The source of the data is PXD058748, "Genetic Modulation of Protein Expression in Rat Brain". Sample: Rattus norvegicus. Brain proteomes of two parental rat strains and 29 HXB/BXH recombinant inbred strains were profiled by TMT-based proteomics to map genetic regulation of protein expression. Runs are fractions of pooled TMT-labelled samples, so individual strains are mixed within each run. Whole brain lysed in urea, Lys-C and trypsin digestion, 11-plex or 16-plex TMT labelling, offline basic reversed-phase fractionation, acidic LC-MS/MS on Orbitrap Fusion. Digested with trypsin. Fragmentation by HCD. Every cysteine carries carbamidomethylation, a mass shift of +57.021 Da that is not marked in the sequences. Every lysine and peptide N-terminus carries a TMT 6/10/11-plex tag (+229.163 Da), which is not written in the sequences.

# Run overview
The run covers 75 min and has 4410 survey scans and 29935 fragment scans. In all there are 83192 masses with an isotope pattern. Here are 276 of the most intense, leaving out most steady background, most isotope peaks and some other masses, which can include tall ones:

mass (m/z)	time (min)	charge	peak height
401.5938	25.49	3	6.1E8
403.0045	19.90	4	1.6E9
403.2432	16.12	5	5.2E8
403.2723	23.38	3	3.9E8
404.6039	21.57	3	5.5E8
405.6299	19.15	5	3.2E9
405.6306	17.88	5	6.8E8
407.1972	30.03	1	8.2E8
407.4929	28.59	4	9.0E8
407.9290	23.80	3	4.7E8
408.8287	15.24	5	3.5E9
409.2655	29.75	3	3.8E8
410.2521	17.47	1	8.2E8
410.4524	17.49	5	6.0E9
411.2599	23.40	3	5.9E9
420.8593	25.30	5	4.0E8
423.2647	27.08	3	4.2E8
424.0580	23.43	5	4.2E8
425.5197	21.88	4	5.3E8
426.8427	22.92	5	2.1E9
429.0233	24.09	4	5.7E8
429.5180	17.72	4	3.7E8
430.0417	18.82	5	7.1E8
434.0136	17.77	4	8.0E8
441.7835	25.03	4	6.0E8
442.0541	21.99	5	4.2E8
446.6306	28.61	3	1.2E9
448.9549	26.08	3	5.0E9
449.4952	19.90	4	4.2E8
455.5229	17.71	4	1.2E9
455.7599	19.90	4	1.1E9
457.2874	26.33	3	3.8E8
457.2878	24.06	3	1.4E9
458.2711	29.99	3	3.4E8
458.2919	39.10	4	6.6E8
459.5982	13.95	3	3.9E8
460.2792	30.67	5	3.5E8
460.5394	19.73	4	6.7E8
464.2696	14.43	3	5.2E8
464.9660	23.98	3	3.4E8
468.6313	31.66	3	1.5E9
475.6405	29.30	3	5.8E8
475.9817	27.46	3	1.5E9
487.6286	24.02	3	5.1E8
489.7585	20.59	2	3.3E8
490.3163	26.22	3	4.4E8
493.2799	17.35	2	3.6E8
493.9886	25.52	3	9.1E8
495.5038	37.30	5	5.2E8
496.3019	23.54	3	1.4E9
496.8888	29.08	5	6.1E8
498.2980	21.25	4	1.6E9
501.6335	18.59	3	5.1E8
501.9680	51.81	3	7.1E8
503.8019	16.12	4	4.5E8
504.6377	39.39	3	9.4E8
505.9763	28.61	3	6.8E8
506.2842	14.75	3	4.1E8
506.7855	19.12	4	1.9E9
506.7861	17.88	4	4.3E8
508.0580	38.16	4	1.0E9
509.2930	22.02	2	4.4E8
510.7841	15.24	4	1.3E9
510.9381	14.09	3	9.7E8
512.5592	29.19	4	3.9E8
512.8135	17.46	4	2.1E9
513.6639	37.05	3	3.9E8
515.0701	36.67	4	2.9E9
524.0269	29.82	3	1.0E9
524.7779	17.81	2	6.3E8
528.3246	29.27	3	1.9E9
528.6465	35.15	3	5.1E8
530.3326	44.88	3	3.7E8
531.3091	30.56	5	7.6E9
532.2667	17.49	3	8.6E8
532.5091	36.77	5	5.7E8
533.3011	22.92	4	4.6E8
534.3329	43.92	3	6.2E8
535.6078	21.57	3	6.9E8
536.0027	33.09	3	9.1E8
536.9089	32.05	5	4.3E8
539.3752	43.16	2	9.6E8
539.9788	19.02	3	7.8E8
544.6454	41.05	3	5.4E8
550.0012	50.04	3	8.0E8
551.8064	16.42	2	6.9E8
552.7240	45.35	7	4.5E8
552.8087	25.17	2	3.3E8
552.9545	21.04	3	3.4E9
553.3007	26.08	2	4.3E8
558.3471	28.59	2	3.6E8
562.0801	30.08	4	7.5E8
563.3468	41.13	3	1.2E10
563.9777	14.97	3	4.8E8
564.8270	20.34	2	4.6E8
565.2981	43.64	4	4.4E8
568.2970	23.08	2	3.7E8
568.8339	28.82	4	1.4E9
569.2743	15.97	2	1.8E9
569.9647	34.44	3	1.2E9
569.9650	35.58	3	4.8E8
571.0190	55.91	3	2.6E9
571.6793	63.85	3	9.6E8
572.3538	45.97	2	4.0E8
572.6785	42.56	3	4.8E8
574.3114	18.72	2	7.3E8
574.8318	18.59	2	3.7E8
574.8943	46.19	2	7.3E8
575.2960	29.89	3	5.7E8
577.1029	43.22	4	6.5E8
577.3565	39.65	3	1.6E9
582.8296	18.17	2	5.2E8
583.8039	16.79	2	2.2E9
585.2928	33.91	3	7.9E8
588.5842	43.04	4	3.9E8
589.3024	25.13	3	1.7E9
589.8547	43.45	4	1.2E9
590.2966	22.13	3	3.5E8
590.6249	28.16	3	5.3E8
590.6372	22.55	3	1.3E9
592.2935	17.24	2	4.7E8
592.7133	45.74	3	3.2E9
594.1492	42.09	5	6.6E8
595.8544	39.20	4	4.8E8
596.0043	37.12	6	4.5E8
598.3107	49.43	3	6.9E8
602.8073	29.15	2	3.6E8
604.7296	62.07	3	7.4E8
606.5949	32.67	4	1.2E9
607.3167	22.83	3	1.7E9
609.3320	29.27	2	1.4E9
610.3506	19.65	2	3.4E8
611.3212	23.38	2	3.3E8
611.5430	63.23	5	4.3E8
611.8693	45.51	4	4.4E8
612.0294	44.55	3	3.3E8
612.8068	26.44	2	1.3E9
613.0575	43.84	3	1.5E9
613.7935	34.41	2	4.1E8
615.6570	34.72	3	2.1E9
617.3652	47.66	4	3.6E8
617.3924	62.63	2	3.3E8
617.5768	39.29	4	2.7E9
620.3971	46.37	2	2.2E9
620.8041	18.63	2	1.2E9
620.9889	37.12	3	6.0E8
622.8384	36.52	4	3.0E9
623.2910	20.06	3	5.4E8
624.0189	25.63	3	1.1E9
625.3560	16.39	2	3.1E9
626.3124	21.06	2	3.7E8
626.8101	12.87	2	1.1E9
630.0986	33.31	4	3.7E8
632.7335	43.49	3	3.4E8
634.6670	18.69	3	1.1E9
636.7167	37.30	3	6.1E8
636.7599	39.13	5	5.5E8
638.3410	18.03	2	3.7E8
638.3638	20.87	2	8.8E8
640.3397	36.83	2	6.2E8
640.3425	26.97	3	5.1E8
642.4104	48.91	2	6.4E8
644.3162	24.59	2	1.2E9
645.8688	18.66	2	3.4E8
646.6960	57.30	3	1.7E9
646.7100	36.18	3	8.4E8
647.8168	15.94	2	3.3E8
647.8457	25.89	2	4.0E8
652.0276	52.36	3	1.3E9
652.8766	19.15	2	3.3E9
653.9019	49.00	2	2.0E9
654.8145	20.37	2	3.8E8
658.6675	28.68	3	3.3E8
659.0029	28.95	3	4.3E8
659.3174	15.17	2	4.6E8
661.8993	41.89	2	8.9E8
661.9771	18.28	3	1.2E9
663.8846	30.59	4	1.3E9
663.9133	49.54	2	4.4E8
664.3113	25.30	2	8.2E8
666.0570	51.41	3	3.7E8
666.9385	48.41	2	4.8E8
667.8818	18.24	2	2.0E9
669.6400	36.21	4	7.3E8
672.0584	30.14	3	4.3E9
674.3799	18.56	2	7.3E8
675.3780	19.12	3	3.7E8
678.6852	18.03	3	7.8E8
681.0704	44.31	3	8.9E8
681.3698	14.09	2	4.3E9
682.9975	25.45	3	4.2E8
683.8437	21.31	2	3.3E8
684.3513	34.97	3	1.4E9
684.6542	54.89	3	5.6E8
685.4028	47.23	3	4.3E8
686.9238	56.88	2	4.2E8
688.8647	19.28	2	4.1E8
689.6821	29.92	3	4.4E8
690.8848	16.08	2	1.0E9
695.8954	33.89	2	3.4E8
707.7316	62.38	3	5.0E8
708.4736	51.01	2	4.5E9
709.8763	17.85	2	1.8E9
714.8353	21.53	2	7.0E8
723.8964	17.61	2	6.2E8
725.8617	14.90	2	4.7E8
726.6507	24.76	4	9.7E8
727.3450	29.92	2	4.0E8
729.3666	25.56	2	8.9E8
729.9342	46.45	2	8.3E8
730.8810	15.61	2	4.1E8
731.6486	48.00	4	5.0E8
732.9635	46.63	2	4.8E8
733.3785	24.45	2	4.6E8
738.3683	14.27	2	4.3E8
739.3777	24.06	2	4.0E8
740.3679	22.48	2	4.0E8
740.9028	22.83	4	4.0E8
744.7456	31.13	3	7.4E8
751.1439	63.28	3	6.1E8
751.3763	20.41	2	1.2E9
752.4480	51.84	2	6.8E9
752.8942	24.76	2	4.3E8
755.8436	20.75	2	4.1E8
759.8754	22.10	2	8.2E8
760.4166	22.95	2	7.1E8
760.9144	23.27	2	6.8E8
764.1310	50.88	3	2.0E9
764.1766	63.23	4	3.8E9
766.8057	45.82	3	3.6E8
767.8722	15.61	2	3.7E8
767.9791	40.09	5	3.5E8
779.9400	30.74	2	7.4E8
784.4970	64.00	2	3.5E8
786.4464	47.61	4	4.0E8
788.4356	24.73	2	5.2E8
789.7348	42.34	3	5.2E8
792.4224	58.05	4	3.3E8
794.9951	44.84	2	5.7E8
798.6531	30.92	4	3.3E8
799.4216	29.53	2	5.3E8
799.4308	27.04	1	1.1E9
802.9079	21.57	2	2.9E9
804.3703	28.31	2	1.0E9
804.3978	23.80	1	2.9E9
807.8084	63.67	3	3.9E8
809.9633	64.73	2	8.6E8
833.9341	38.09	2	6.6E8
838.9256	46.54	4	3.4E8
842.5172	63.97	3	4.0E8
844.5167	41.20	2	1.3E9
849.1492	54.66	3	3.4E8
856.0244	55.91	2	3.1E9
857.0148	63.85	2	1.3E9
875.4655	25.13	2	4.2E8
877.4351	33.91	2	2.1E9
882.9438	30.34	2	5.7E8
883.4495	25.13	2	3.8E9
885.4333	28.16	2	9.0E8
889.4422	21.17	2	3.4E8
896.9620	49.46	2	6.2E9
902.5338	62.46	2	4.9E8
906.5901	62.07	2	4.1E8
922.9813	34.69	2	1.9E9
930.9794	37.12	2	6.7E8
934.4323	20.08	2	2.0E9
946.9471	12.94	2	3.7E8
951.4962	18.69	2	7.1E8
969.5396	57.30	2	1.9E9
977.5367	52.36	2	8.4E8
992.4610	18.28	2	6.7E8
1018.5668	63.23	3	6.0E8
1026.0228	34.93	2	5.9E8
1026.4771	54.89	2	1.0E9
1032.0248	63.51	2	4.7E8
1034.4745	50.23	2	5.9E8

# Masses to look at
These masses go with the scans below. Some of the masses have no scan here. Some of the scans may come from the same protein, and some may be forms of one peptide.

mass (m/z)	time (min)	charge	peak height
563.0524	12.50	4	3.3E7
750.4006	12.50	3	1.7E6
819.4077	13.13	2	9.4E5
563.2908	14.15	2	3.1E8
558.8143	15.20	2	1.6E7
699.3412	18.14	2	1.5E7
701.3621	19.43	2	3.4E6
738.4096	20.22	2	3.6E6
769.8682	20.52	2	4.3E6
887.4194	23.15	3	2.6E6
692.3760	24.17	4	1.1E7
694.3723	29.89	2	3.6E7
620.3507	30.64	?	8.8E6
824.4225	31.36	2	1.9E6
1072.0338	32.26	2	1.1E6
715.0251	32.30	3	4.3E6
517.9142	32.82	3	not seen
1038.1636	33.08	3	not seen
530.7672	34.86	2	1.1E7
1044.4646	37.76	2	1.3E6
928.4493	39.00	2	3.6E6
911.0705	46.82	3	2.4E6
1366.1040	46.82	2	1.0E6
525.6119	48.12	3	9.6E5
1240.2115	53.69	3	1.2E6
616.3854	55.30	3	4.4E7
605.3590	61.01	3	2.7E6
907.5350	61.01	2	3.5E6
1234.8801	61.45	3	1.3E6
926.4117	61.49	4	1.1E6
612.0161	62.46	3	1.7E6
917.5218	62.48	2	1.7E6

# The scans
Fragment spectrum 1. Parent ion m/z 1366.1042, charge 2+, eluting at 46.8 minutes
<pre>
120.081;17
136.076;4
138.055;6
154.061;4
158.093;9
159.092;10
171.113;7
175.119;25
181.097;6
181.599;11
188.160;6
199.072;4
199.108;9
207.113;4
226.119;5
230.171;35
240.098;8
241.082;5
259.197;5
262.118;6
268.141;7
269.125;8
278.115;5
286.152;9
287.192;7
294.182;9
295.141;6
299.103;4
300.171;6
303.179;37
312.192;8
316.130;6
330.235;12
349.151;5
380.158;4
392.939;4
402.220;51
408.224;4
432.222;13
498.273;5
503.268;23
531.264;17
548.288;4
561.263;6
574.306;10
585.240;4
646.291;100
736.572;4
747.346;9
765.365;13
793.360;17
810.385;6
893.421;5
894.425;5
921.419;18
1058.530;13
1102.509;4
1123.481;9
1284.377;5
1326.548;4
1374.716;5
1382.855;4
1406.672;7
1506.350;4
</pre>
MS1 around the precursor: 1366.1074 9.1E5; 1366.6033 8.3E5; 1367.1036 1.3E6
Rank 1: GDEDFQSDSDSFNPTLWEEQR, 99%
Identified fragments: 120.081: imm. F; 158.093: y1-NH3; 159.092: imm. W; 171.113: int. PT-CO; 175.119: y1; 181.097: int. PT-H2O; 199.108: int. PT; 230.171: intact tag; 259.197: a1; 262.118: int. FN; 286.152: y2-NH3; 287.192: b1; 294.182: int. PTL-H2O; 300.171: int. LW; 303.179: y2; 312.192: int. PTL; 316.130: int. WE; 349.151: int. SFN; 402.220: b2; 432.222: y3; 498.273: int. PTLW; 503.268: a3; 531.264: b3; 561.263: y4; 646.291: b4; 747.346: y5; 765.365: a5; 793.360: b5; 893.421: a6; 894.425: a6 iso1; 921.419: b6; 1058.530: y8; 1123.481: b8; 1406.672: y11

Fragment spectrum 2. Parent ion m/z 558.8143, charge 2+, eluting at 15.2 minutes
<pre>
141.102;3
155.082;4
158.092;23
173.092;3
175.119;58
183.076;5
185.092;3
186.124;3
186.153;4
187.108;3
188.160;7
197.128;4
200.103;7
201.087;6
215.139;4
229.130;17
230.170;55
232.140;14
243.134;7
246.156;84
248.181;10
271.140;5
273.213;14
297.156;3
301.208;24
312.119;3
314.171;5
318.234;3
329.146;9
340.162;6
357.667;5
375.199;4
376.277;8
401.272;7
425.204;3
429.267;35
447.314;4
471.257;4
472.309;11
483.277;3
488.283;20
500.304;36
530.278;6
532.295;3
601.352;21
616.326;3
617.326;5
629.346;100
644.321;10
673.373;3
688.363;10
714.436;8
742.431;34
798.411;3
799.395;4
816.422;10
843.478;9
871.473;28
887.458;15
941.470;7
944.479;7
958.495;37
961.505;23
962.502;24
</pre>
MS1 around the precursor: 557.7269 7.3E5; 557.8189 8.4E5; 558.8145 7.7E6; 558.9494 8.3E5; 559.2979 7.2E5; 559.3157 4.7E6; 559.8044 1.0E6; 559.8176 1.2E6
Rank 1: AQAELEAR, 99%
Identified fragments: 158.092: y1-NH3; 173.092: int. AE-CO; 175.119: y1; 183.076: int. AE-H2O; 200.103: int. QA; 201.087: int. AE; 215.139: int. EL-CO; 229.130: y2-NH3; 230.170: intact tag; 243.134: int. EL; 246.156: y2; 273.213: a1; 301.208: b1; 314.171: int. AEL; 329.146: int. QAE; 375.199: y3; 401.272: a2; 429.267: b2; 471.257: y4-NH3; 472.309: a3; 483.277: b3-NH3; 488.283: y4; 500.304: b3; 601.352: a4; 617.326: y5; 629.346: b4; 688.363: y6; 714.436: a5; 742.431: b5; 798.411: y7-H2O; 799.395: y7-NH3; 816.422: y7; 843.478: a6; 871.473: b6

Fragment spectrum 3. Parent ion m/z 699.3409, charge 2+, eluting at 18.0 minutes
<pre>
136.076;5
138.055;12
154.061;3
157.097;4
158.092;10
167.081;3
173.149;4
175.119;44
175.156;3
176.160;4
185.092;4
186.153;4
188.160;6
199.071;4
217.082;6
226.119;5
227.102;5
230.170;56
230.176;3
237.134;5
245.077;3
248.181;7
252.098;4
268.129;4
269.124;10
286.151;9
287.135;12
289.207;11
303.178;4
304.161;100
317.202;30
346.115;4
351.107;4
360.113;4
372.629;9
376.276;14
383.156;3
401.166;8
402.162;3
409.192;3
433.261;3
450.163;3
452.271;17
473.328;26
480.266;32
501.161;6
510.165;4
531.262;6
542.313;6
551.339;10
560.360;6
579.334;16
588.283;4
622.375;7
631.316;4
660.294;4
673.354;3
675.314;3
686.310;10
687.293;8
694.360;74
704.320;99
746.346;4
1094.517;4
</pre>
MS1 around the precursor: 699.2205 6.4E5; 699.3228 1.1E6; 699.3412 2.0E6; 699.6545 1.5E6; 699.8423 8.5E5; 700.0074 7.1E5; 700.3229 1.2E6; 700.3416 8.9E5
Rank 1: SYVDPSTDER, 99%
Identified fragments: 136.076: imm. Y; 157.097: int. PS-CO; 158.092: y1-NH3; 167.081: int. PS-H2O; 175.119: y1; 185.092: int. PS; 199.071: int. TD-H2O; 217.082: int. TD; 230.170: intact tag; 245.077: int. DE; 286.151: y2-H2O; 287.135: y2-NH3; 289.207: a1; 304.161: y2; 317.202: b1; 401.166: int. DPST; 402.162: y3-NH3; 452.271: a2; 480.266: b2; 551.339: a3; 579.334: b3; 686.310: y6-H2O; 687.293: y6-NH3; 694.360: b4; 704.320: y6; 1094.517: b8

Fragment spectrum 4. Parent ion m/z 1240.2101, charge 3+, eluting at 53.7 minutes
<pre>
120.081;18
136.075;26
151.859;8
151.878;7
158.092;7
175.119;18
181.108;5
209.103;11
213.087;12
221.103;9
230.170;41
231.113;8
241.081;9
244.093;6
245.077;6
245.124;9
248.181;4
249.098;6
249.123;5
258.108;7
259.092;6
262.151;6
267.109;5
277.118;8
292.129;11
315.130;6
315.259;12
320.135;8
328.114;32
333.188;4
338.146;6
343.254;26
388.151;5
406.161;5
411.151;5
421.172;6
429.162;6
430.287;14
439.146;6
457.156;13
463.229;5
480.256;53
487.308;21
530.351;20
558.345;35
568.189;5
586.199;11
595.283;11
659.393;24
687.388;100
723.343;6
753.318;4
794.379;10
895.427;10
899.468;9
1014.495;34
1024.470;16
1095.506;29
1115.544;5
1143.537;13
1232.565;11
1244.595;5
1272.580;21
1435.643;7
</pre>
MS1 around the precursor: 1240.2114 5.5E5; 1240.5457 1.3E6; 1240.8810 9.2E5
Rank 1: LSGAEPDDEEYQEFEEM[Oxidation]LEHAETAQDFASR, 99%
Identified fragments: 120.081: imm. F; 136.075: imm. Y; 158.092: y1-NH3; 175.119: y1; 181.108: int. HA-CO; 209.103: int. HA; 213.087: int. PD; 230.170: intact tag; 241.081: int. EE-H2O; 244.093: int. QD; 245.077: int. DE; 245.124: y2-NH3; 249.098: int. EH-H2O; 249.123: int. EF-CO; 258.108: int. QE; 259.092: int. EE; 262.151: y2; 267.109: int. EH; 277.118: int. EF; 292.129: int. YQ; 315.130: int. AQD; 315.259: a1; 320.135: int. EHA-H2O; 328.114: int. PDD; 333.188: y3; 338.146: int. EHA; 343.254: b1; 388.151: int. EFE-H2O; 406.161: int. EFE; 421.172: int. EYQ; 430.287: b2; 457.156: int. EPDD; 463.229: y4-NH3; 480.256: y4; 487.308: b3; 530.351: a4; 558.345: b4; 586.199: int. PDDEE; 595.283: y5; 659.393: a5; 687.388: b5; 723.343: y6; 794.379: y7; 895.427: y8; 899.468: b7; 1014.495: b8; 1024.470: y9; 1095.506: y10; 1115.544: a9; 1143.537: b9; 1232.565: y11; 1272.580: b10; 1435.643: b11

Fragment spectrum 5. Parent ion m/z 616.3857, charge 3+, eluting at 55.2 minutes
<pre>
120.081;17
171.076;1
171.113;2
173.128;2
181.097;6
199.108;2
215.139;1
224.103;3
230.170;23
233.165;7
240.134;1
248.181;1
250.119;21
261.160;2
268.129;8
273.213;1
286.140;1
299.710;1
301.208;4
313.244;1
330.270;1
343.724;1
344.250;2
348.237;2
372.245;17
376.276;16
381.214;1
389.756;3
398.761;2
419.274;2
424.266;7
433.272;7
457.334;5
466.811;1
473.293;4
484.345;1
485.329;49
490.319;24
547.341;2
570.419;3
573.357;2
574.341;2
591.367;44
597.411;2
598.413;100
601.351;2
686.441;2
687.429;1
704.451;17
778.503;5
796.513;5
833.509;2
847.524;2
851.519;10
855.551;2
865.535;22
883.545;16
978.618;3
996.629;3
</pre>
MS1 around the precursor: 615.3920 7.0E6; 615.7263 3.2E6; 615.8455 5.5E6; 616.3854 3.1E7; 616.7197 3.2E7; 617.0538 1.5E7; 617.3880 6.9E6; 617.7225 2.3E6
Rank 1: AAILPTSIFLTNK, 99%
Identified fragments: 120.081: imm. F; 171.113: int. PT-CO; 181.097: int. PT-H2O; 199.108: int. PT; 215.139: int. LT; 230.170: intact tag; 233.165: int. IF-CO; 261.160: int. IF; 268.129: int. PTS-H2O; 273.213: a1; 286.140: int. PTS; 301.208: b1; 343.724: y4-H2O++; 344.250: a2; 372.245: b2; 376.276: y1; 457.334: a3; 473.293: y2-NH3; 485.329: b3; 490.319: y2; 570.419: a4; 573.357: y3-H2O; 574.341: y3-NH3; 591.367: y3; 598.413: b4; 686.441: y4-H2O; 687.429: y4-NH3; 704.451: y4; 778.503: b6-H2O; 796.513: b6; 833.509: y5-H2O; 851.519: y5; 855.551: a7; 865.535: b7-H2O; 883.545: b7; 978.618: b8-H2O; 996.629: b8

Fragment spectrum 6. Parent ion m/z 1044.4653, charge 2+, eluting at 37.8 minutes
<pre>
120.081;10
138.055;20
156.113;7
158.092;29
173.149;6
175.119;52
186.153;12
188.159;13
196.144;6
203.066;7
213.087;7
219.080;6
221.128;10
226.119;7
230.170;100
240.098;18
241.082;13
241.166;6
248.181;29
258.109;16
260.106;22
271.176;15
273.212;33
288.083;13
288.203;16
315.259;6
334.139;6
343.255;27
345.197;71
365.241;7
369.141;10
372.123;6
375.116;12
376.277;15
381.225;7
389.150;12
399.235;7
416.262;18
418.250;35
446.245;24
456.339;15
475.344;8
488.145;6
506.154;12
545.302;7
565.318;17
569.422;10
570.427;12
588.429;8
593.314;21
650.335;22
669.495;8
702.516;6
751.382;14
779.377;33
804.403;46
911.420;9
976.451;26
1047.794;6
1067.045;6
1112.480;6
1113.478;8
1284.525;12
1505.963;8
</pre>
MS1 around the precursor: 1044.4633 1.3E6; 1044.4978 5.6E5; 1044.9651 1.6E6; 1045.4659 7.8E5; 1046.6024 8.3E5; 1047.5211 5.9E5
Rank 1: DTFGEMSDGDMQEQLR, 99%
Identified fragments: 120.081: imm. F; 158.092: y1-NH3; 175.119: y1; 203.066: int. SD; 219.080: int. MS; 230.170: intact tag; 240.098: int. QE-H2O; 258.109: int. QE; 260.106: int. MQ; 271.176: y2-NH3; 288.083: int. DGD; 288.203: y2; 334.139: int. FGE; 345.197: b1; 375.116: int. SDGD; 389.150: int. MQE; 399.235: y3-NH3; 416.262: y3; 418.250: a2; 446.245: b2; 545.302: y4; 565.318: a3; 593.314: b3; 650.335: b4; 751.382: a5; 779.377: b5; 804.403: y6; 976.451: y8; 1112.480: b8; 1113.478: b8 iso1; 1284.525: b10

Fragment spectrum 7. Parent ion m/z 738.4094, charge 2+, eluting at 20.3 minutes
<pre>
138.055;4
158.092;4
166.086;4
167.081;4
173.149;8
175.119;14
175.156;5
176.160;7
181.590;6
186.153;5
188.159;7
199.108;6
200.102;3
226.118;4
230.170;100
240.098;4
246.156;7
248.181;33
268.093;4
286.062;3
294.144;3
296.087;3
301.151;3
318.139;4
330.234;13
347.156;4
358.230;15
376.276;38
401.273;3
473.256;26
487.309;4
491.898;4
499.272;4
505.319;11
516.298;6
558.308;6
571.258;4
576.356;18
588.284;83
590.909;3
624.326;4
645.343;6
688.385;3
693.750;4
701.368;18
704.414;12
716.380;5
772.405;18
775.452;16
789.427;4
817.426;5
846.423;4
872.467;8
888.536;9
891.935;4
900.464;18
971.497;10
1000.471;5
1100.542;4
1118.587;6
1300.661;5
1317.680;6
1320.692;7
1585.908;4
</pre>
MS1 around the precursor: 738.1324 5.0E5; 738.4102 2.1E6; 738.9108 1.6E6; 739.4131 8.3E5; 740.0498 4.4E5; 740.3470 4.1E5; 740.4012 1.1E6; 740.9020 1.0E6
Rank 1: QDDIAQAEK, 99%
Identified fragments: 200.102: int. AQ; 230.170: intact tag; 330.234: a1; 358.230: b1; 376.276: y1; 473.256: b2; 487.309: y2-H2O; 505.319: y2; 571.258: b3-NH3; 576.356: y3; 588.284: b3; 701.368: b4; 704.414: y4; 772.405: b5; 775.452: y5; 872.467: a6; 888.536: y6; 900.464: b6; 971.497: b7; 1100.542: b8; 1118.587: y8

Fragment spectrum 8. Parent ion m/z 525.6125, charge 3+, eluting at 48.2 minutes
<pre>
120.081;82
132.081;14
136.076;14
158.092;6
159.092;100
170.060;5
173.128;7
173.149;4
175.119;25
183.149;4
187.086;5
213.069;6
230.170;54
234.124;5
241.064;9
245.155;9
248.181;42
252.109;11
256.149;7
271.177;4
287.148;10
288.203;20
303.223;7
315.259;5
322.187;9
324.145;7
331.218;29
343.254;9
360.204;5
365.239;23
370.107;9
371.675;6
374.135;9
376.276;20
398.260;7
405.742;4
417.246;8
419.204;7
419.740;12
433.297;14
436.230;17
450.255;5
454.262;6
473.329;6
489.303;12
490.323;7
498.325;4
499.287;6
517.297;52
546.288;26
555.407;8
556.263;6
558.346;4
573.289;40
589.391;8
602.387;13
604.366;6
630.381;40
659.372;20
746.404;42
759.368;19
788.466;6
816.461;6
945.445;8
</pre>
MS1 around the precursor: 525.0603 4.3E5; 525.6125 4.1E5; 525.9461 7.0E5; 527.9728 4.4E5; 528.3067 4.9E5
Rank 1: TWLWWHNFR, 99%
Identified fragments: 120.081: imm. F; 158.092: y1-NH3; 159.092: imm. W; 175.119: y1; 230.170: intact tag; 252.109: int. HN; 287.148: y4++; 303.223: a1; 322.187: y2; 324.145: int. WH; 331.218: b1; 371.675: y5-NH3++; 419.204: y3-NH3; 436.230: y3; 489.303: a2; 499.287: b2-H2O; 517.297: b2; 556.263: y4-NH3; 573.289: y4; 602.387: a3; 630.381: b3; 759.368: y5; 788.466: a4; 816.461: b4; 945.445: y6

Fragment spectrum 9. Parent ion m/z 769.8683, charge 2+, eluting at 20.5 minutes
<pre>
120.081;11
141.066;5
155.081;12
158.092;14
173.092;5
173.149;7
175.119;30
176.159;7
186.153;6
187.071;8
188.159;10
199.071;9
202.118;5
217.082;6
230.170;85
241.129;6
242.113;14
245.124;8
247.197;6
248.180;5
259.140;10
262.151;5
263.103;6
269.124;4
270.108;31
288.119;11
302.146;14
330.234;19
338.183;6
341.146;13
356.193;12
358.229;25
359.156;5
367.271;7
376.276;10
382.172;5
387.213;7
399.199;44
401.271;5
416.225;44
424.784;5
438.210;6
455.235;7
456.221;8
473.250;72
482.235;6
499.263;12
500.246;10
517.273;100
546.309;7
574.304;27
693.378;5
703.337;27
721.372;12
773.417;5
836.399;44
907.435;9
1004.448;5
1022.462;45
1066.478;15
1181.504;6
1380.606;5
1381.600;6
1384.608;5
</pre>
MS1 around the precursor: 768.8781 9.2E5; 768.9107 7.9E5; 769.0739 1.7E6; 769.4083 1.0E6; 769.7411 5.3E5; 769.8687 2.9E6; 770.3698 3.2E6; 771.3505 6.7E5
Rank 1: QDTFDADTPGSR, 99%
Identified fragments: 120.081: imm. F; 155.081: int. PG; 158.092: y1-NH3; 175.119: y1; 187.071: int. DA; 199.071: int. DT-H2O; 217.082: int. DT; 230.170: intact tag; 242.113: int. PGS; 245.124: y2-NH3; 262.151: y2; 263.103: int. FD; 270.108: int. ADT-H2O; 288.119: int. ADT; 302.146: y3-NH3; 330.234: a1; 358.229: b1; 399.199: y4-NH3; 416.225: y4; 499.263: y5-H2O; 500.246: y5-NH3; 517.273: y5; 546.309: a3; 574.304: b3; 693.378: a4; 703.337: y7; 721.372: b4; 836.399: b5; 907.435: b6; 1004.448: b7-H2O; 1022.462: b7; 1066.478: y10; 1181.504: y11

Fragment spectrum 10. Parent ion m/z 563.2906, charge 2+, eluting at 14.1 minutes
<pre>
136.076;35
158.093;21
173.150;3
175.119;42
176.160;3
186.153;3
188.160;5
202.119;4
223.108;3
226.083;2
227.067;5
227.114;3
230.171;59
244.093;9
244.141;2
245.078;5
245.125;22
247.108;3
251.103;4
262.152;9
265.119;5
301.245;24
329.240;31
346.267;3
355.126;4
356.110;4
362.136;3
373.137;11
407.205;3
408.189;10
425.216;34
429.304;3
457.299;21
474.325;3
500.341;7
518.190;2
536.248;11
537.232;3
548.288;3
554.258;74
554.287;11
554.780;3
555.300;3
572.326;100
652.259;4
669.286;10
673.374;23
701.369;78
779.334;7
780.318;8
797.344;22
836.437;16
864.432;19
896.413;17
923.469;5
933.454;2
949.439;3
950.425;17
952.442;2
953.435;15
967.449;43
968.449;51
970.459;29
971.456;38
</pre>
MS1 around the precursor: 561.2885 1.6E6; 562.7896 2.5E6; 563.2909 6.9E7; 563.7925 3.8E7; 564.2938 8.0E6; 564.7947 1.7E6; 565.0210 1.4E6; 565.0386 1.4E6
Rank 1: VQDEYSR, 99%
Identified fragments: 136.076: imm. Y; 158.093: y1-NH3; 175.119: y1; 223.108: int. YS-CO; 227.067: int. DE-H2O; 230.171: intact tag; 244.093: int. QD; 244.141: y2-H2O; 245.078: int. DE; 245.125: y2-NH3; 251.103: int. YS; 262.152: y2; 301.245: a1; 329.240: b1; 355.126: int. QDE-H2O; 373.137: int. QDE; 407.205: y3-H2O; 408.189: y3-NH3; 425.216: y3; 429.304: a2; 457.299: b2; 536.248: y4-H2O; 537.232: y4-NH3; 554.258: y4; 554.287: precursor-H2O++; 554.780: precursor-NH3++; 555.300: b3-NH3; 572.326: b3; 652.259: y5-NH3; 669.286: y5; 673.374: a4; 701.369: b4; 779.334: y6-H2O; 780.318: y6-NH3; 797.344: y6; 836.437: a5; 864.432: b5; 933.454: b6-H2O

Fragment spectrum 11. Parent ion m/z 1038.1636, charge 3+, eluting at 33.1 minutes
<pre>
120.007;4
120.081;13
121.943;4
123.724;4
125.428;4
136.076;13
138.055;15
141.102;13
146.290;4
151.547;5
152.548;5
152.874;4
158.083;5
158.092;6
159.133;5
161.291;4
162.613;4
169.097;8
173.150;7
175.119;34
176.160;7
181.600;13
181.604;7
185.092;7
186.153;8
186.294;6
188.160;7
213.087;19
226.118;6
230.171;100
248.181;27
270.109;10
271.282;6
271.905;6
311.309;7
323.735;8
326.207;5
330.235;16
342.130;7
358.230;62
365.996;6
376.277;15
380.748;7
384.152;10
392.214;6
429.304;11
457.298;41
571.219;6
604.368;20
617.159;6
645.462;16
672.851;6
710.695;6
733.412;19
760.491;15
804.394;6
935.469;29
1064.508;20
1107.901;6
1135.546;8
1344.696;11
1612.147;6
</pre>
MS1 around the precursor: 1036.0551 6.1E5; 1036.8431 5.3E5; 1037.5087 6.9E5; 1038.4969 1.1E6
Rank 1: QVFESDEAPDGNSYPDEQDDLKR, 99%
Identified fragments: 120.081: imm. F; 136.076: imm. Y; 141.102: int. AP-CO; 158.092: y1-NH3; 169.097: int. AP; 175.119: y1; 185.092: int. PD-CO; 213.087: int. PD; 230.171: intact tag; 270.109: int. PDG; 330.235: a1; 342.130: int. PDE; 358.230: b1; 380.748: y4++; 384.152: int. PDGN; 429.304: a2; 457.298: b2; 604.368: b3; 645.462: y3; 672.851: y9++; 733.412: b4; 760.491: y4; 935.469: b6; 1064.508: b7; 1135.546: b8; 1344.696: y9

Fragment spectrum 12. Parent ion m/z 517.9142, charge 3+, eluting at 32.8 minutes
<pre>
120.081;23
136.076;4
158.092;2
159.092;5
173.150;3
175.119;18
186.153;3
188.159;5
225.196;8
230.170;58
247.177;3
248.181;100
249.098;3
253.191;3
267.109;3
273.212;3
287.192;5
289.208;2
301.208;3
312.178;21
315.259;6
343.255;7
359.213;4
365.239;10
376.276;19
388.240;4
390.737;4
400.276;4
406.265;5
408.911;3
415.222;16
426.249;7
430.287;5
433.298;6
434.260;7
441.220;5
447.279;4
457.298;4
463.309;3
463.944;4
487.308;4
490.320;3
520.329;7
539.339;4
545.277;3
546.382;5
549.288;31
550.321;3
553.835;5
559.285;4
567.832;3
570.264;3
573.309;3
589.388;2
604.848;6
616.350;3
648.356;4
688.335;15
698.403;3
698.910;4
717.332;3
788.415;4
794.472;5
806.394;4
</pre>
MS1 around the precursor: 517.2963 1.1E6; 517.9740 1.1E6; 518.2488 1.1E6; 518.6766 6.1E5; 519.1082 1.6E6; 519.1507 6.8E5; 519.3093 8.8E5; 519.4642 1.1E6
Rank 1: EVDDFFEHER, 98%
Identified fragments: 120.081: imm. F; 158.092: y1-NH3; 175.119: y1; 230.170: intact tag; 359.213: b1; 430.287: a2; 441.220: y3; 570.264: y4; 573.309: b3; 688.335: b4; 717.332: y5

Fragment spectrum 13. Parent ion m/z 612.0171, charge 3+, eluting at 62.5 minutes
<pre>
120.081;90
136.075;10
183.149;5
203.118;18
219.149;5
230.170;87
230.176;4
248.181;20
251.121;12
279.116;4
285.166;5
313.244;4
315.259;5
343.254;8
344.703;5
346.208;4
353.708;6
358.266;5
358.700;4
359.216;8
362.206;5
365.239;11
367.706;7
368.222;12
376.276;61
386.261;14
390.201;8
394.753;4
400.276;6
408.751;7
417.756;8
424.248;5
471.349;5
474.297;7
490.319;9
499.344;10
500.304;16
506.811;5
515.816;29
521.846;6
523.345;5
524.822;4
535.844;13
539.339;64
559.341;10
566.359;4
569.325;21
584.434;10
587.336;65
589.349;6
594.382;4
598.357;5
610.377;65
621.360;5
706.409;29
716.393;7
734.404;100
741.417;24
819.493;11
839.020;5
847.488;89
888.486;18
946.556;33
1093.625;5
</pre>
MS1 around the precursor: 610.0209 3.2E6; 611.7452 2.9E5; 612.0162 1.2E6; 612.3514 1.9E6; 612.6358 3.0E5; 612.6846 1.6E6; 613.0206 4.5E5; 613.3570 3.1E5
Rank 1: GVNSFLVFMAYK, 99%
Identified fragments: 120.081: imm. F; 136.075: imm. Y; 230.170: intact tag; 251.121: int. FM-CO; 279.116: int. FM; 358.266: a2; 376.276: y1; 386.261: b2; 500.304: b3; 539.339: y2; 559.341: a4; 569.325: b4-H2O; 587.336: b4; 610.377: y3; 706.409: a5; 716.393: b5-H2O; 734.404: b5; 741.417: y4; 819.493: a6; 847.488: b6; 888.486: y5; 946.556: b7; 1093.625: b8

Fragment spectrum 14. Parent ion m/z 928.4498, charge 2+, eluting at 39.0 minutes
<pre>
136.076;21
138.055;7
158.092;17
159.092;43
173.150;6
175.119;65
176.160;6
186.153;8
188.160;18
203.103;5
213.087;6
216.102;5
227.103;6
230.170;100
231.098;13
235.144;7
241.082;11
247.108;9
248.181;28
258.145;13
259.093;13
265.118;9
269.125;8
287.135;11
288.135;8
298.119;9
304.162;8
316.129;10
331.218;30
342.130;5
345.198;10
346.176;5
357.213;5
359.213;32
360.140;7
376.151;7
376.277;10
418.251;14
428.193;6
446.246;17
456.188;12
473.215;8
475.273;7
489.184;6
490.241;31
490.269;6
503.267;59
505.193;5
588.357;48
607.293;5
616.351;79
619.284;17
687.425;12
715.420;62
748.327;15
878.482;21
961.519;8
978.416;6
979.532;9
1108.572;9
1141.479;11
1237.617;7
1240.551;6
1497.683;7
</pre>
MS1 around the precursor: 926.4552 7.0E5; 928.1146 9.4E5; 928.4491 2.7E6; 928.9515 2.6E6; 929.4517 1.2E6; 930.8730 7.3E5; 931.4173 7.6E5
Rank 1: ESGLVYTEEEWER, 99%
Identified fragments: 136.076: imm. Y; 158.092: y1-NH3; 159.092: imm. W; 175.119: y1; 203.103: int. TE-CO; 213.087: int. TE-H2O; 230.170: intact tag; 231.098: int. TE; 241.082: int. EE-H2O; 247.108: int. YT-H2O; 258.145: int. SGL; 259.093: int. EE; 265.118: int. YT; 287.135: y2-NH3; 288.135: int. EW-CO; 298.119: int. EW-H2O; 304.162: y2; 316.129: int. EW; 331.218: a1; 342.130: int. TEE-H2O; 357.213: int. SGLV; 359.213: b1; 360.140: int. TEE; 418.251: a2; 446.246: b2; 473.215: y3-NH3; 475.273: a3; 489.184: int. TEEE; 490.241: y3; 503.267: b3; 588.357: a4; 616.351: b4; 619.284: y4; 687.425: a5; 715.420: b5; 748.327: y5; 878.482: b6; 961.519: b7-H2O; 978.416: y7; 979.532: b7; 1108.572: b8; 1141.479: y8; 1237.617: b9; 1240.551: y9; 1497.683: y12

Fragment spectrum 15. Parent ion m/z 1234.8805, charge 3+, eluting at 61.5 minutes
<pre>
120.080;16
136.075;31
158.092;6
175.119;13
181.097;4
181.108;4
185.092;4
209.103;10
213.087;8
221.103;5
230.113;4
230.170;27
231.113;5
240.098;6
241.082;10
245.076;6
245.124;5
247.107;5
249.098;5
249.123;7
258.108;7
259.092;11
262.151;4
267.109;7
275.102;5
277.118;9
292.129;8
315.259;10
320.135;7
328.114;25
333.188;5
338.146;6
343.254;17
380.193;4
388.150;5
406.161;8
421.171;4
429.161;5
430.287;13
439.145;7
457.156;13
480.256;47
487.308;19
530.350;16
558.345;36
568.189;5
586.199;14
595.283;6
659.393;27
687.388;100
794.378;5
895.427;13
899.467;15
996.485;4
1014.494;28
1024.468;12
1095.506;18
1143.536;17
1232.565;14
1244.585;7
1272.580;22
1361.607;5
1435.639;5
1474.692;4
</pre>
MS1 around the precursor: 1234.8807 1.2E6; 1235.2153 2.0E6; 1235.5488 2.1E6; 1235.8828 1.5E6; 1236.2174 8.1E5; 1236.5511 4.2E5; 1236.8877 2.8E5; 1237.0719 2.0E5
Compared with scan 4, the neutral mass is about 15.99 Da lighter. Recurring here: scan 4's y3, y4, y5, y7, y8, y9, y10 and y11.
Rank 1: LSGAEPDDEEYQEFEEMLEHAETAQDFASR, 99%
Identified fragments: 120.080: imm. F; 136.075: imm. Y; 158.092: y1-NH3; 175.119: y1; 181.108: int. HA-CO; 185.092: int. PD-CO; 209.103: int. HA; 213.087: int. PD; 230.113: int. QE-CO; 230.170: intact tag; 240.098: int. QE-H2O; 241.082: int. EE-H2O; 245.076: int. DE; 245.124: y2-NH3; 249.098: int. EH-H2O; 249.123: int. EF-CO; 258.108: int. QE; 259.092: int. EE; 262.151: y2; 267.109: int. EH; 277.118: int. EF; 292.129: int. YQ; 315.259: a1; 320.135: int. EHA-H2O; 328.114: int. PDD; 333.188: y3; 338.146: int. EHA; 343.254: b1; 380.193: int. LEH; 388.150: int. EFE-H2O; 406.161: int. EFE; 421.171: int. EYQ; 430.287: b2; 457.156: int. EPDD; 480.256: y4; 487.308: b3; 530.350: a4; 558.345: b4; 586.199: int. PDDEE; 595.283: y5; 659.393: a5; 687.388: b5; 794.378: y7; 895.427: y8; 899.467: b7; 996.485: b8-H2O; 1014.494: b8; 1024.468: y9; 1095.506: y10; 1143.536: b9; 1232.565: y11; 1244.585: a10; 1272.580: b10; 1361.607: y12; 1435.639: b11; 1474.692: y13

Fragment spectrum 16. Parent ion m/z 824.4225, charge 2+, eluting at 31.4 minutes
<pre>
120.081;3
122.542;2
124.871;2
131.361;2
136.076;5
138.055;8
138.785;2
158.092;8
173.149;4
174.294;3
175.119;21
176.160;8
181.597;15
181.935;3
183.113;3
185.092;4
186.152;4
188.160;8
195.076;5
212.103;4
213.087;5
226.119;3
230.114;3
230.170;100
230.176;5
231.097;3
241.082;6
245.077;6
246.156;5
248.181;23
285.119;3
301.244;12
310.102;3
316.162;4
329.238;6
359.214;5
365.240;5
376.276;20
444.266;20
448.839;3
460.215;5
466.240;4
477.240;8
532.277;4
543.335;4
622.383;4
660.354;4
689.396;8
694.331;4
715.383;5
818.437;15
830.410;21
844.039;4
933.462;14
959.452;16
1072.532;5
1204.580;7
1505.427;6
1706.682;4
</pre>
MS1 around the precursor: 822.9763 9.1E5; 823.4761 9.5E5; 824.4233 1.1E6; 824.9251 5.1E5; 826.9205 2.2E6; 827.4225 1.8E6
Rank 1: VDVGDDELVGSSAR, 99%
Identified fragments: 158.092: y1-NH3; 175.119: y1; 230.170: intact tag; 246.156: y2; 301.244: a1; 316.162: y3-NH3; 329.238: b1; 444.266: b2; 460.215: y5-NH3; 477.240: y5; 543.335: b3; 689.396: y7; 715.383: b5; 818.437: y8; 830.410: b6; 933.462: y9; 959.452: b7; 1072.532: b8; 1204.580: y12

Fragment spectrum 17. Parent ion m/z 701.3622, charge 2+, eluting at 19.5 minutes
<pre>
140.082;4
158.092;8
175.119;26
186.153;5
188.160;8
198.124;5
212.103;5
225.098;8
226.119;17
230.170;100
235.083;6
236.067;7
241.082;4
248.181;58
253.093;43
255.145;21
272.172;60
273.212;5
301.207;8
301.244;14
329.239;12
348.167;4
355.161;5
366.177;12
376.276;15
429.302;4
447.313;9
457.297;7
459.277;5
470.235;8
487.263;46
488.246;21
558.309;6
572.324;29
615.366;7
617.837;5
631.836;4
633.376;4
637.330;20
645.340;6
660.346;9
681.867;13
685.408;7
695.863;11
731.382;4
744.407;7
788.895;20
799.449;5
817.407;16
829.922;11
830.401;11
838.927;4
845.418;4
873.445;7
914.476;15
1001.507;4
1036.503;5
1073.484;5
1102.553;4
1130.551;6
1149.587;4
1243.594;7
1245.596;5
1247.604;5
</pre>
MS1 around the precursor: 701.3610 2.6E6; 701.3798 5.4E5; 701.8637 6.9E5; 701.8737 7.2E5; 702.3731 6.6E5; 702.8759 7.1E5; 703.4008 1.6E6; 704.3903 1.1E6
Rank 1: VQDINDSEPR, 99%
Identified fragments: 158.092: y1-NH3; 175.119: y1; 230.170: intact tag; 255.145: y2-NH3; 272.172: y2; 301.244: a1; 329.239: b1; 429.302: a2; 457.297: b2; 470.235: y4-H2O; 488.246: y4; 572.324: b3; 685.408: b4; 799.449: b5; 830.401: y7; 914.476: b6; 1001.507: b7; 1073.484: y9; 1102.553: a8; 1130.551: b8

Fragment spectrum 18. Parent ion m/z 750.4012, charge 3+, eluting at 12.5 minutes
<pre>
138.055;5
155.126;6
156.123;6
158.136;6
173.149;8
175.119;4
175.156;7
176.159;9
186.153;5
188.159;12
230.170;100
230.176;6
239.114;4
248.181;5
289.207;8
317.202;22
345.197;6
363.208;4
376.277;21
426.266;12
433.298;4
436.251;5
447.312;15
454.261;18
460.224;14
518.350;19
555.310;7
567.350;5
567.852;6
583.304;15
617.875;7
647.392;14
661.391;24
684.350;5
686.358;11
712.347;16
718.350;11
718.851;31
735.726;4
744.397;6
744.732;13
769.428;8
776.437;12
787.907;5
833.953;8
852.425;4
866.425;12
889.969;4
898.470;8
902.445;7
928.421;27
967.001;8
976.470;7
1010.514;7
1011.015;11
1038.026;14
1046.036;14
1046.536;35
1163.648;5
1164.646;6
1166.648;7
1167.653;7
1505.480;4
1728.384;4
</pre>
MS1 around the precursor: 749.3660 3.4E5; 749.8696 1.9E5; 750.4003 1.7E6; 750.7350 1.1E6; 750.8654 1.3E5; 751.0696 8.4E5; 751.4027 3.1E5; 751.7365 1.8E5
Rank 1: SHEETDSTKEEAAK, 99%
Identified fragments: 230.170: intact tag; 289.207: a1; 317.202: b1; 376.277: y1; 426.266: a2; 436.251: b2-H2O; 447.312: y2; 454.261: b2; 518.350: y3; 555.310: a3; 567.350: y6++; 567.852: y6++ iso1; 583.304: b3; 617.875: y7++; 647.392: y4; 661.391: y8++; 684.350: a4; 712.347: b4; 744.397: precursor-H2O+++; 744.732: precursor-NH3+++; 769.428: y10++; 776.437: y5; 833.953: y11++; 866.425: b11++; 898.470: y12++; 928.421: b6; 967.001: y13++

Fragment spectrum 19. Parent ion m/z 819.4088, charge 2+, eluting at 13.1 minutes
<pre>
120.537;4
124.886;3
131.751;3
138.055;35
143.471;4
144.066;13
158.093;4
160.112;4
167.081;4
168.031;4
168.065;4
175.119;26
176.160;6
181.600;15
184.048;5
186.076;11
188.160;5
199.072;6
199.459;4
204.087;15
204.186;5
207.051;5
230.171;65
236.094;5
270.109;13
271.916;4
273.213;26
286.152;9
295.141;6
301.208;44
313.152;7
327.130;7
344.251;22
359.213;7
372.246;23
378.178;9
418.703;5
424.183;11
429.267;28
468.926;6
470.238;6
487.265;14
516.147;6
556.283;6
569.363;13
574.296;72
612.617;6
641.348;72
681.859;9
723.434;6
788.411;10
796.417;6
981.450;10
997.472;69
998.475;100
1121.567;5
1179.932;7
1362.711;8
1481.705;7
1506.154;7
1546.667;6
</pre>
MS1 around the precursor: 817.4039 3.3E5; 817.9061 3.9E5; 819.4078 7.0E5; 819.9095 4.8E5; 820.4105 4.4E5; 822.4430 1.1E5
Rank 1: AAGPDPGPGDSPSQR, 99%
Identified fragments: 158.093: y1-NH3; 175.119: y1; 230.171: intact tag; 270.109: int. GPD; 273.213: a1; 286.152: y2-NH3; 295.141: int. PSQ-H2O; 301.208: b1; 313.152: int. PSQ; 327.130: int. GPGD; 344.251: a2; 372.246: b2; 424.183: int. PGPGD; 429.267: b3; 470.238: y4-NH3; 487.265: y4; 556.283: y5-H2O; 574.296: y5; 641.348: b5; 997.472: y10

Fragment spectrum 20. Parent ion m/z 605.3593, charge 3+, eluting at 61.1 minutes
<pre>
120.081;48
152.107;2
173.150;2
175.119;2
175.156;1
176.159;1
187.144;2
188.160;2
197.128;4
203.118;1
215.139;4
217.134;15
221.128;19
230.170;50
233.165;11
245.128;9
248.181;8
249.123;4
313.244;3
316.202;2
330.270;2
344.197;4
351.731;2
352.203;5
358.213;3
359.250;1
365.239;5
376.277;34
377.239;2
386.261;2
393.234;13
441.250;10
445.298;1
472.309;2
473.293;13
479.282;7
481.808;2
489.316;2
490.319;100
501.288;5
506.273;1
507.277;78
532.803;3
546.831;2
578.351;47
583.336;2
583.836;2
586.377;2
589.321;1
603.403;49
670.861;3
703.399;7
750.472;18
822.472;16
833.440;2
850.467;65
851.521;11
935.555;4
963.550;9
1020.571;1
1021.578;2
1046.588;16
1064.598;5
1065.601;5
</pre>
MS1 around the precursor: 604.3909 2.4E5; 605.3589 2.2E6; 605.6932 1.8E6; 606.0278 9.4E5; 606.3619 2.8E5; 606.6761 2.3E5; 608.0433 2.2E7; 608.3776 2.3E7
Rank 1: YNVPFLTFINK, 99%
Identified fragments: 120.081: imm. F; 187.144: int. LT-CO; 197.128: int. VP; 215.139: int. LT; 217.134: int. PF-CO; 221.128: int. TF-CO; 230.170: intact tag; 245.128: int. PF; 249.123: int. TF; 344.197: int. VPF; 358.213: int. PFL; 359.250: y1-NH3; 365.239: a1; 376.277: y1; 393.234: b1; 472.309: y2-H2O; 473.293: y2-NH3; 479.282: a2; 490.319: y2; 507.277: b2; 578.351: a3; 586.377: y3-NH3; 589.321: b3-NH3; 603.403: y3; 703.399: b4; 750.472: y4; 822.472: a5; 833.440: b5-NH3; 850.467: b5; 851.521: y5; 935.555: a6; 963.550: b6; 1046.588: b7-H2O; 1064.598: b7; 1065.601: b7 iso1

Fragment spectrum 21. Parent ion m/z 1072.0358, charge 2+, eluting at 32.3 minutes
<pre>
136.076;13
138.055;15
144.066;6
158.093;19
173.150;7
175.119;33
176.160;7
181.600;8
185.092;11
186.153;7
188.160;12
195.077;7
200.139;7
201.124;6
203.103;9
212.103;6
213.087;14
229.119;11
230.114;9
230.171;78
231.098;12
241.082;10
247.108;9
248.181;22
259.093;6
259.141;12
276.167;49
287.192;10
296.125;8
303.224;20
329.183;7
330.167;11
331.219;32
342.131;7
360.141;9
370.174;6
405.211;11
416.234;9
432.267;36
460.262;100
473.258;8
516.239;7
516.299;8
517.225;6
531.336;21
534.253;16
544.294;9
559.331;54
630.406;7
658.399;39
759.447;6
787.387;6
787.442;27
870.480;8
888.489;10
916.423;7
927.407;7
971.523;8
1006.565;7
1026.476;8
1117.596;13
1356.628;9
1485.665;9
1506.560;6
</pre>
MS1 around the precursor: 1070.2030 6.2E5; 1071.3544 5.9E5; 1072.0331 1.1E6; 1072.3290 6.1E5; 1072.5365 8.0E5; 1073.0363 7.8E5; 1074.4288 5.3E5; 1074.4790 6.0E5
Rank 1: TEVVETTQVYTEEETR, 99%
Identified fragments: 136.076: imm. Y; 158.093: y1-NH3; 175.119: y1; 185.092: int. TT-H2O; 201.124: int. EV-CO; 203.103: int. TT; 212.103: int. TQ-H2O; 213.087: int. ET-H2O; 229.119: int. EV; 230.114: int. TQ; 230.171: intact tag; 231.098: int. ET; 241.082: int. EE-H2O; 259.093: int. EE; 259.141: y2-NH3; 276.167: y2; 303.224: a1; 329.183: int. TQV; 330.167: int. VET; 331.219: b1; 342.131: int. TEE-H2O; 360.141: int. TEE; 405.211: y3; 432.267: a2; 460.262: b2; 516.239: y4-H2O; 517.225: y4-NH3; 531.336: a3; 534.253: y4; 559.331: b3; 630.406: a4; 658.399: b4; 759.447: a5; 787.442: b5; 870.480: b6-H2O; 888.489: b6; 927.407: y7; 971.523: b7-H2O; 1026.476: y8; 1117.596: b8; 1356.628: y11; 1485.665: y12

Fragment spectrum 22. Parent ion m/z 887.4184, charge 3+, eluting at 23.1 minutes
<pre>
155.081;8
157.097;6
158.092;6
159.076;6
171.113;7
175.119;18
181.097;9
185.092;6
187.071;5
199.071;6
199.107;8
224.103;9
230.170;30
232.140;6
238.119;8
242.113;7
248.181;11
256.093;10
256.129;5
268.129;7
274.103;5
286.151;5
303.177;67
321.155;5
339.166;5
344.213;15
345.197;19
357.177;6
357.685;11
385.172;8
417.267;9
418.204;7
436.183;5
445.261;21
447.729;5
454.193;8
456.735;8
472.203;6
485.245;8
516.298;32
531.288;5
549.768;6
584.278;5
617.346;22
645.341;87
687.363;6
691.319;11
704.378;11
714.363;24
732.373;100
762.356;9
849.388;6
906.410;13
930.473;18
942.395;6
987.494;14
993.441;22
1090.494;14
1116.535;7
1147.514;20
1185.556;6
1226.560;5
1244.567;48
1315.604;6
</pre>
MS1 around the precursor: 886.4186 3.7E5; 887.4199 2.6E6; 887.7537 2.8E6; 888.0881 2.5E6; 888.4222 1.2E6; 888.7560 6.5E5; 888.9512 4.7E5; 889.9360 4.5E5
Rank 1: NTAESPTGESAAAPGPSGSACLDAGR, 99%
Identified fragments: 155.081: int. PG; 157.097: int. SP-CO; 158.092: y1-NH3; 159.076: int. TG; 171.113: int. PT-CO; 175.119: y1; 181.097: int. PT-H2O; 185.092: int. SP; 187.071: int. GE; 199.107: int. PT; 224.103: int. GPS-H2O; 230.170: intact tag; 232.140: y2; 238.119: int. PTG-H2O; 242.113: int. GPS; 256.093: int. GES-H2O; 256.129: int. PTG; 274.103: int. GES; 286.151: y3-NH3; 303.177: y3; 339.166: int. PGPS; 344.213: b1; 357.177: int. LDAG; 385.172: int. AESP; 417.267: a2; 418.204: y4; 445.261: b2; 472.203: int. PTGES; 516.298: b3; 531.288: y5; 617.346: a4; 645.341: b4; 691.319: y6; 704.378: a5; 714.363: b5-H2O; 732.373: b5; 762.356: y7; 849.388: y8; 906.410: y9; 930.473: b7; 987.494: b8; 993.441: y10; 1090.494: y11; 1116.535: b9; 1147.514: y12; 1185.556: b10-H2O; 1226.560: y13-H2O; 1244.567: y13; 1315.604: y14

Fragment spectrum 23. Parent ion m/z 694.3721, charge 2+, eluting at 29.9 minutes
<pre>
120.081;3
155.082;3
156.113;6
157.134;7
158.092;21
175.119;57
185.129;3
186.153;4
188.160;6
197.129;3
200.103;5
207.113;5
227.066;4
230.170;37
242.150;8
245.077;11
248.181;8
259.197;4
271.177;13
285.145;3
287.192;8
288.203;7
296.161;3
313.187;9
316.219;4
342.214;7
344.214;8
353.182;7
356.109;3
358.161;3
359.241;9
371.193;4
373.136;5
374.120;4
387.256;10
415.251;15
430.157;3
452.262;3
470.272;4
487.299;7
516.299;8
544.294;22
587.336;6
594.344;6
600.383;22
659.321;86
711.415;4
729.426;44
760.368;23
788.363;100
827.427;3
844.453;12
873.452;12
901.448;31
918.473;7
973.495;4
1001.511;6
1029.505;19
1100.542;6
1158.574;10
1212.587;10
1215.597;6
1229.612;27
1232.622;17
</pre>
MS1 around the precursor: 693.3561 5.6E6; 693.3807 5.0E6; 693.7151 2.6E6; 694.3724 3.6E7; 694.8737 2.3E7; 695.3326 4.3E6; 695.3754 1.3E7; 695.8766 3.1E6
Rank 1: GGAEDELQALR, 99%
Identified fragments: 157.134: int. AL-CO; 158.092: y1-NH3; 175.119: y1; 185.129: int. AL; 200.103: int. QA; 227.066: int. ED-H2O; 230.170: intact tag; 242.150: int. LQ; 245.077: int. ED; 259.197: a1; 271.177: y2-NH3; 287.192: b1; 288.203: y2; 313.187: int. LQA; 316.219: a2; 342.214: y3-NH3; 344.214: b2; 353.182: int. ELQ-H2O; 356.109: int. EDE-H2O; 358.161: int. DEL; 359.241: y3; 371.193: int. ELQ; 373.136: int. GAED; 374.120: int. EDE; 387.256: a3; 415.251: b3; 470.272: y4-NH3; 487.299: y4; 516.299: a4; 544.294: b4; 600.383: y5; 659.321: b5; 711.415: y6-H2O; 729.426: y6; 760.368: a6; 788.363: b6; 827.427: y7-NH3; 844.453: y7; 873.452: a7; 901.448: b7; 973.495: y8; 1001.511: a8; 1029.505: b8; 1100.542: b9

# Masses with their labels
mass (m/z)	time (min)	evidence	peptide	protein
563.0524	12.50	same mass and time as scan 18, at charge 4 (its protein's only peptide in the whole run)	SHEETDSTKEEAAK	Scg3 (rests on one peptide)
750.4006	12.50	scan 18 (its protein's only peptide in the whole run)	SHEETDSTKEEAAK	Scg3 (rests on one peptide)
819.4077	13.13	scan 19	AAGPDPGPGDSPSQR	Sowahb
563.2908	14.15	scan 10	VQDEYSR	Sv2a
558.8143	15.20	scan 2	AQAELEAR	Plec
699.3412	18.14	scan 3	SYVDPSTDER	Plec
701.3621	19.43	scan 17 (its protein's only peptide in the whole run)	VQDINDSEPR	Cdh22 (rests on one peptide)
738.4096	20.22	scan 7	QDDIAQAEK	Otud7a
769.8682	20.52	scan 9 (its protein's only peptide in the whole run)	QDTFDADTPGSR	Cacnb1 (rests on one peptide)
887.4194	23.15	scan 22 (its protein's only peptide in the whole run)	NTAESPTGESAAAPGPSGSACLDAGR	Nhsl2 (rests on one peptide)
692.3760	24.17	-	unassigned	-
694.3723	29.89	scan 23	GGAEDELQALR	Plec
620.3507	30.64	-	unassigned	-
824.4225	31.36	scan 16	VDVGDDELVGSSAR	Sowahb
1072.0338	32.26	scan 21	TEVVETTQVYTEEETR	Plec
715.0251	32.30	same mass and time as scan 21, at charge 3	TEVVETTQVYTEEETR	Plec
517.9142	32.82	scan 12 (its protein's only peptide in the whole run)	EVDDFFEHER	Snx32 (rests on one peptide)
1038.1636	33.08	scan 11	QVFESDEAPDGNSYPDEQDDLKR	Dock7
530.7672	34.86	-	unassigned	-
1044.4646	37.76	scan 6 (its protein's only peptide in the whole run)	DTFGEMSDGDMQEQLR	Mxra7 (rests on one peptide)
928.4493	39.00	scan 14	ESGLVYTEEEWER	Otud7a
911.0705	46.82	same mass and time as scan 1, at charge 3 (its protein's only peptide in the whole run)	GDEDFQSDSDSFNPTLWEEQR	Lrrc7 (rests on one peptide)
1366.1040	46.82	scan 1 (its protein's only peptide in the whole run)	GDEDFQSDSDSFNPTLWEEQR	Lrrc7 (rests on one peptide)
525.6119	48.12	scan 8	TWLWWHNFR	Prmt5
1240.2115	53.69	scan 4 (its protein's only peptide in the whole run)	LSGAEPDDEEYQEFEEM[Oxidation]LEHAETAQDFASR	Vmp1 (rests on one peptide)
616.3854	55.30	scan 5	AAILPTSIFLTNK	Prmt5
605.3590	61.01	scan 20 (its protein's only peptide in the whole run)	YNVPFLTFINK	Gfm1 (rests on one peptide)
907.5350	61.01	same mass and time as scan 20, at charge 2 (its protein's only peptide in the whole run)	YNVPFLTFINK	Gfm1 (rests on one peptide)
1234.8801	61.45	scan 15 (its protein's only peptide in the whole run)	LSGAEPDDEEYQEFEEMLEHAETAQDFASR	Vmp1 (rests on one peptide)
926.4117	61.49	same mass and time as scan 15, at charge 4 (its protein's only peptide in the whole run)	LSGAEPDDEEYQEFEEMLEHAETAQDFASR	Vmp1 (rests on one peptide)
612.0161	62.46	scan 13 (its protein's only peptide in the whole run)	GVNSFLVFMAYK	Dpysl4 (rests on one peptide)
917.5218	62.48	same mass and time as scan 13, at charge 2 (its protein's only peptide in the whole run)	GVNSFLVFMAYK	Dpysl4 (rests on one peptide)

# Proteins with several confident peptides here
- Scans 2, 3, 21 and 23: 4 peptides of Plectin (Plec, P30427). These scans cover residues 1524-1531, 1609-1619, 3689-3704 and 3985-3994 of its 4687 residues.
- Scans 5 and 8: 2 peptides of Protein arginine N-methyltransferase 5 (Prmt5, A6KGU5). These scans cover residues 185-193 and 228-240 of its 637 residues.
- Scans 7 and 14: 2 peptides of ubiquitinyl hydrolase 1 (Otud7a, A0ABK0LYK0). These scans cover residues 106-114 and 262-274 of its 937 residues.
- Scans 16 and 19: 2 peptides of Sosondowah ankyrin repeat domain family member B (Sowahb, A0ABK0LBQ6). These scans cover residues 117-130 and 132-146 of its 767 residues.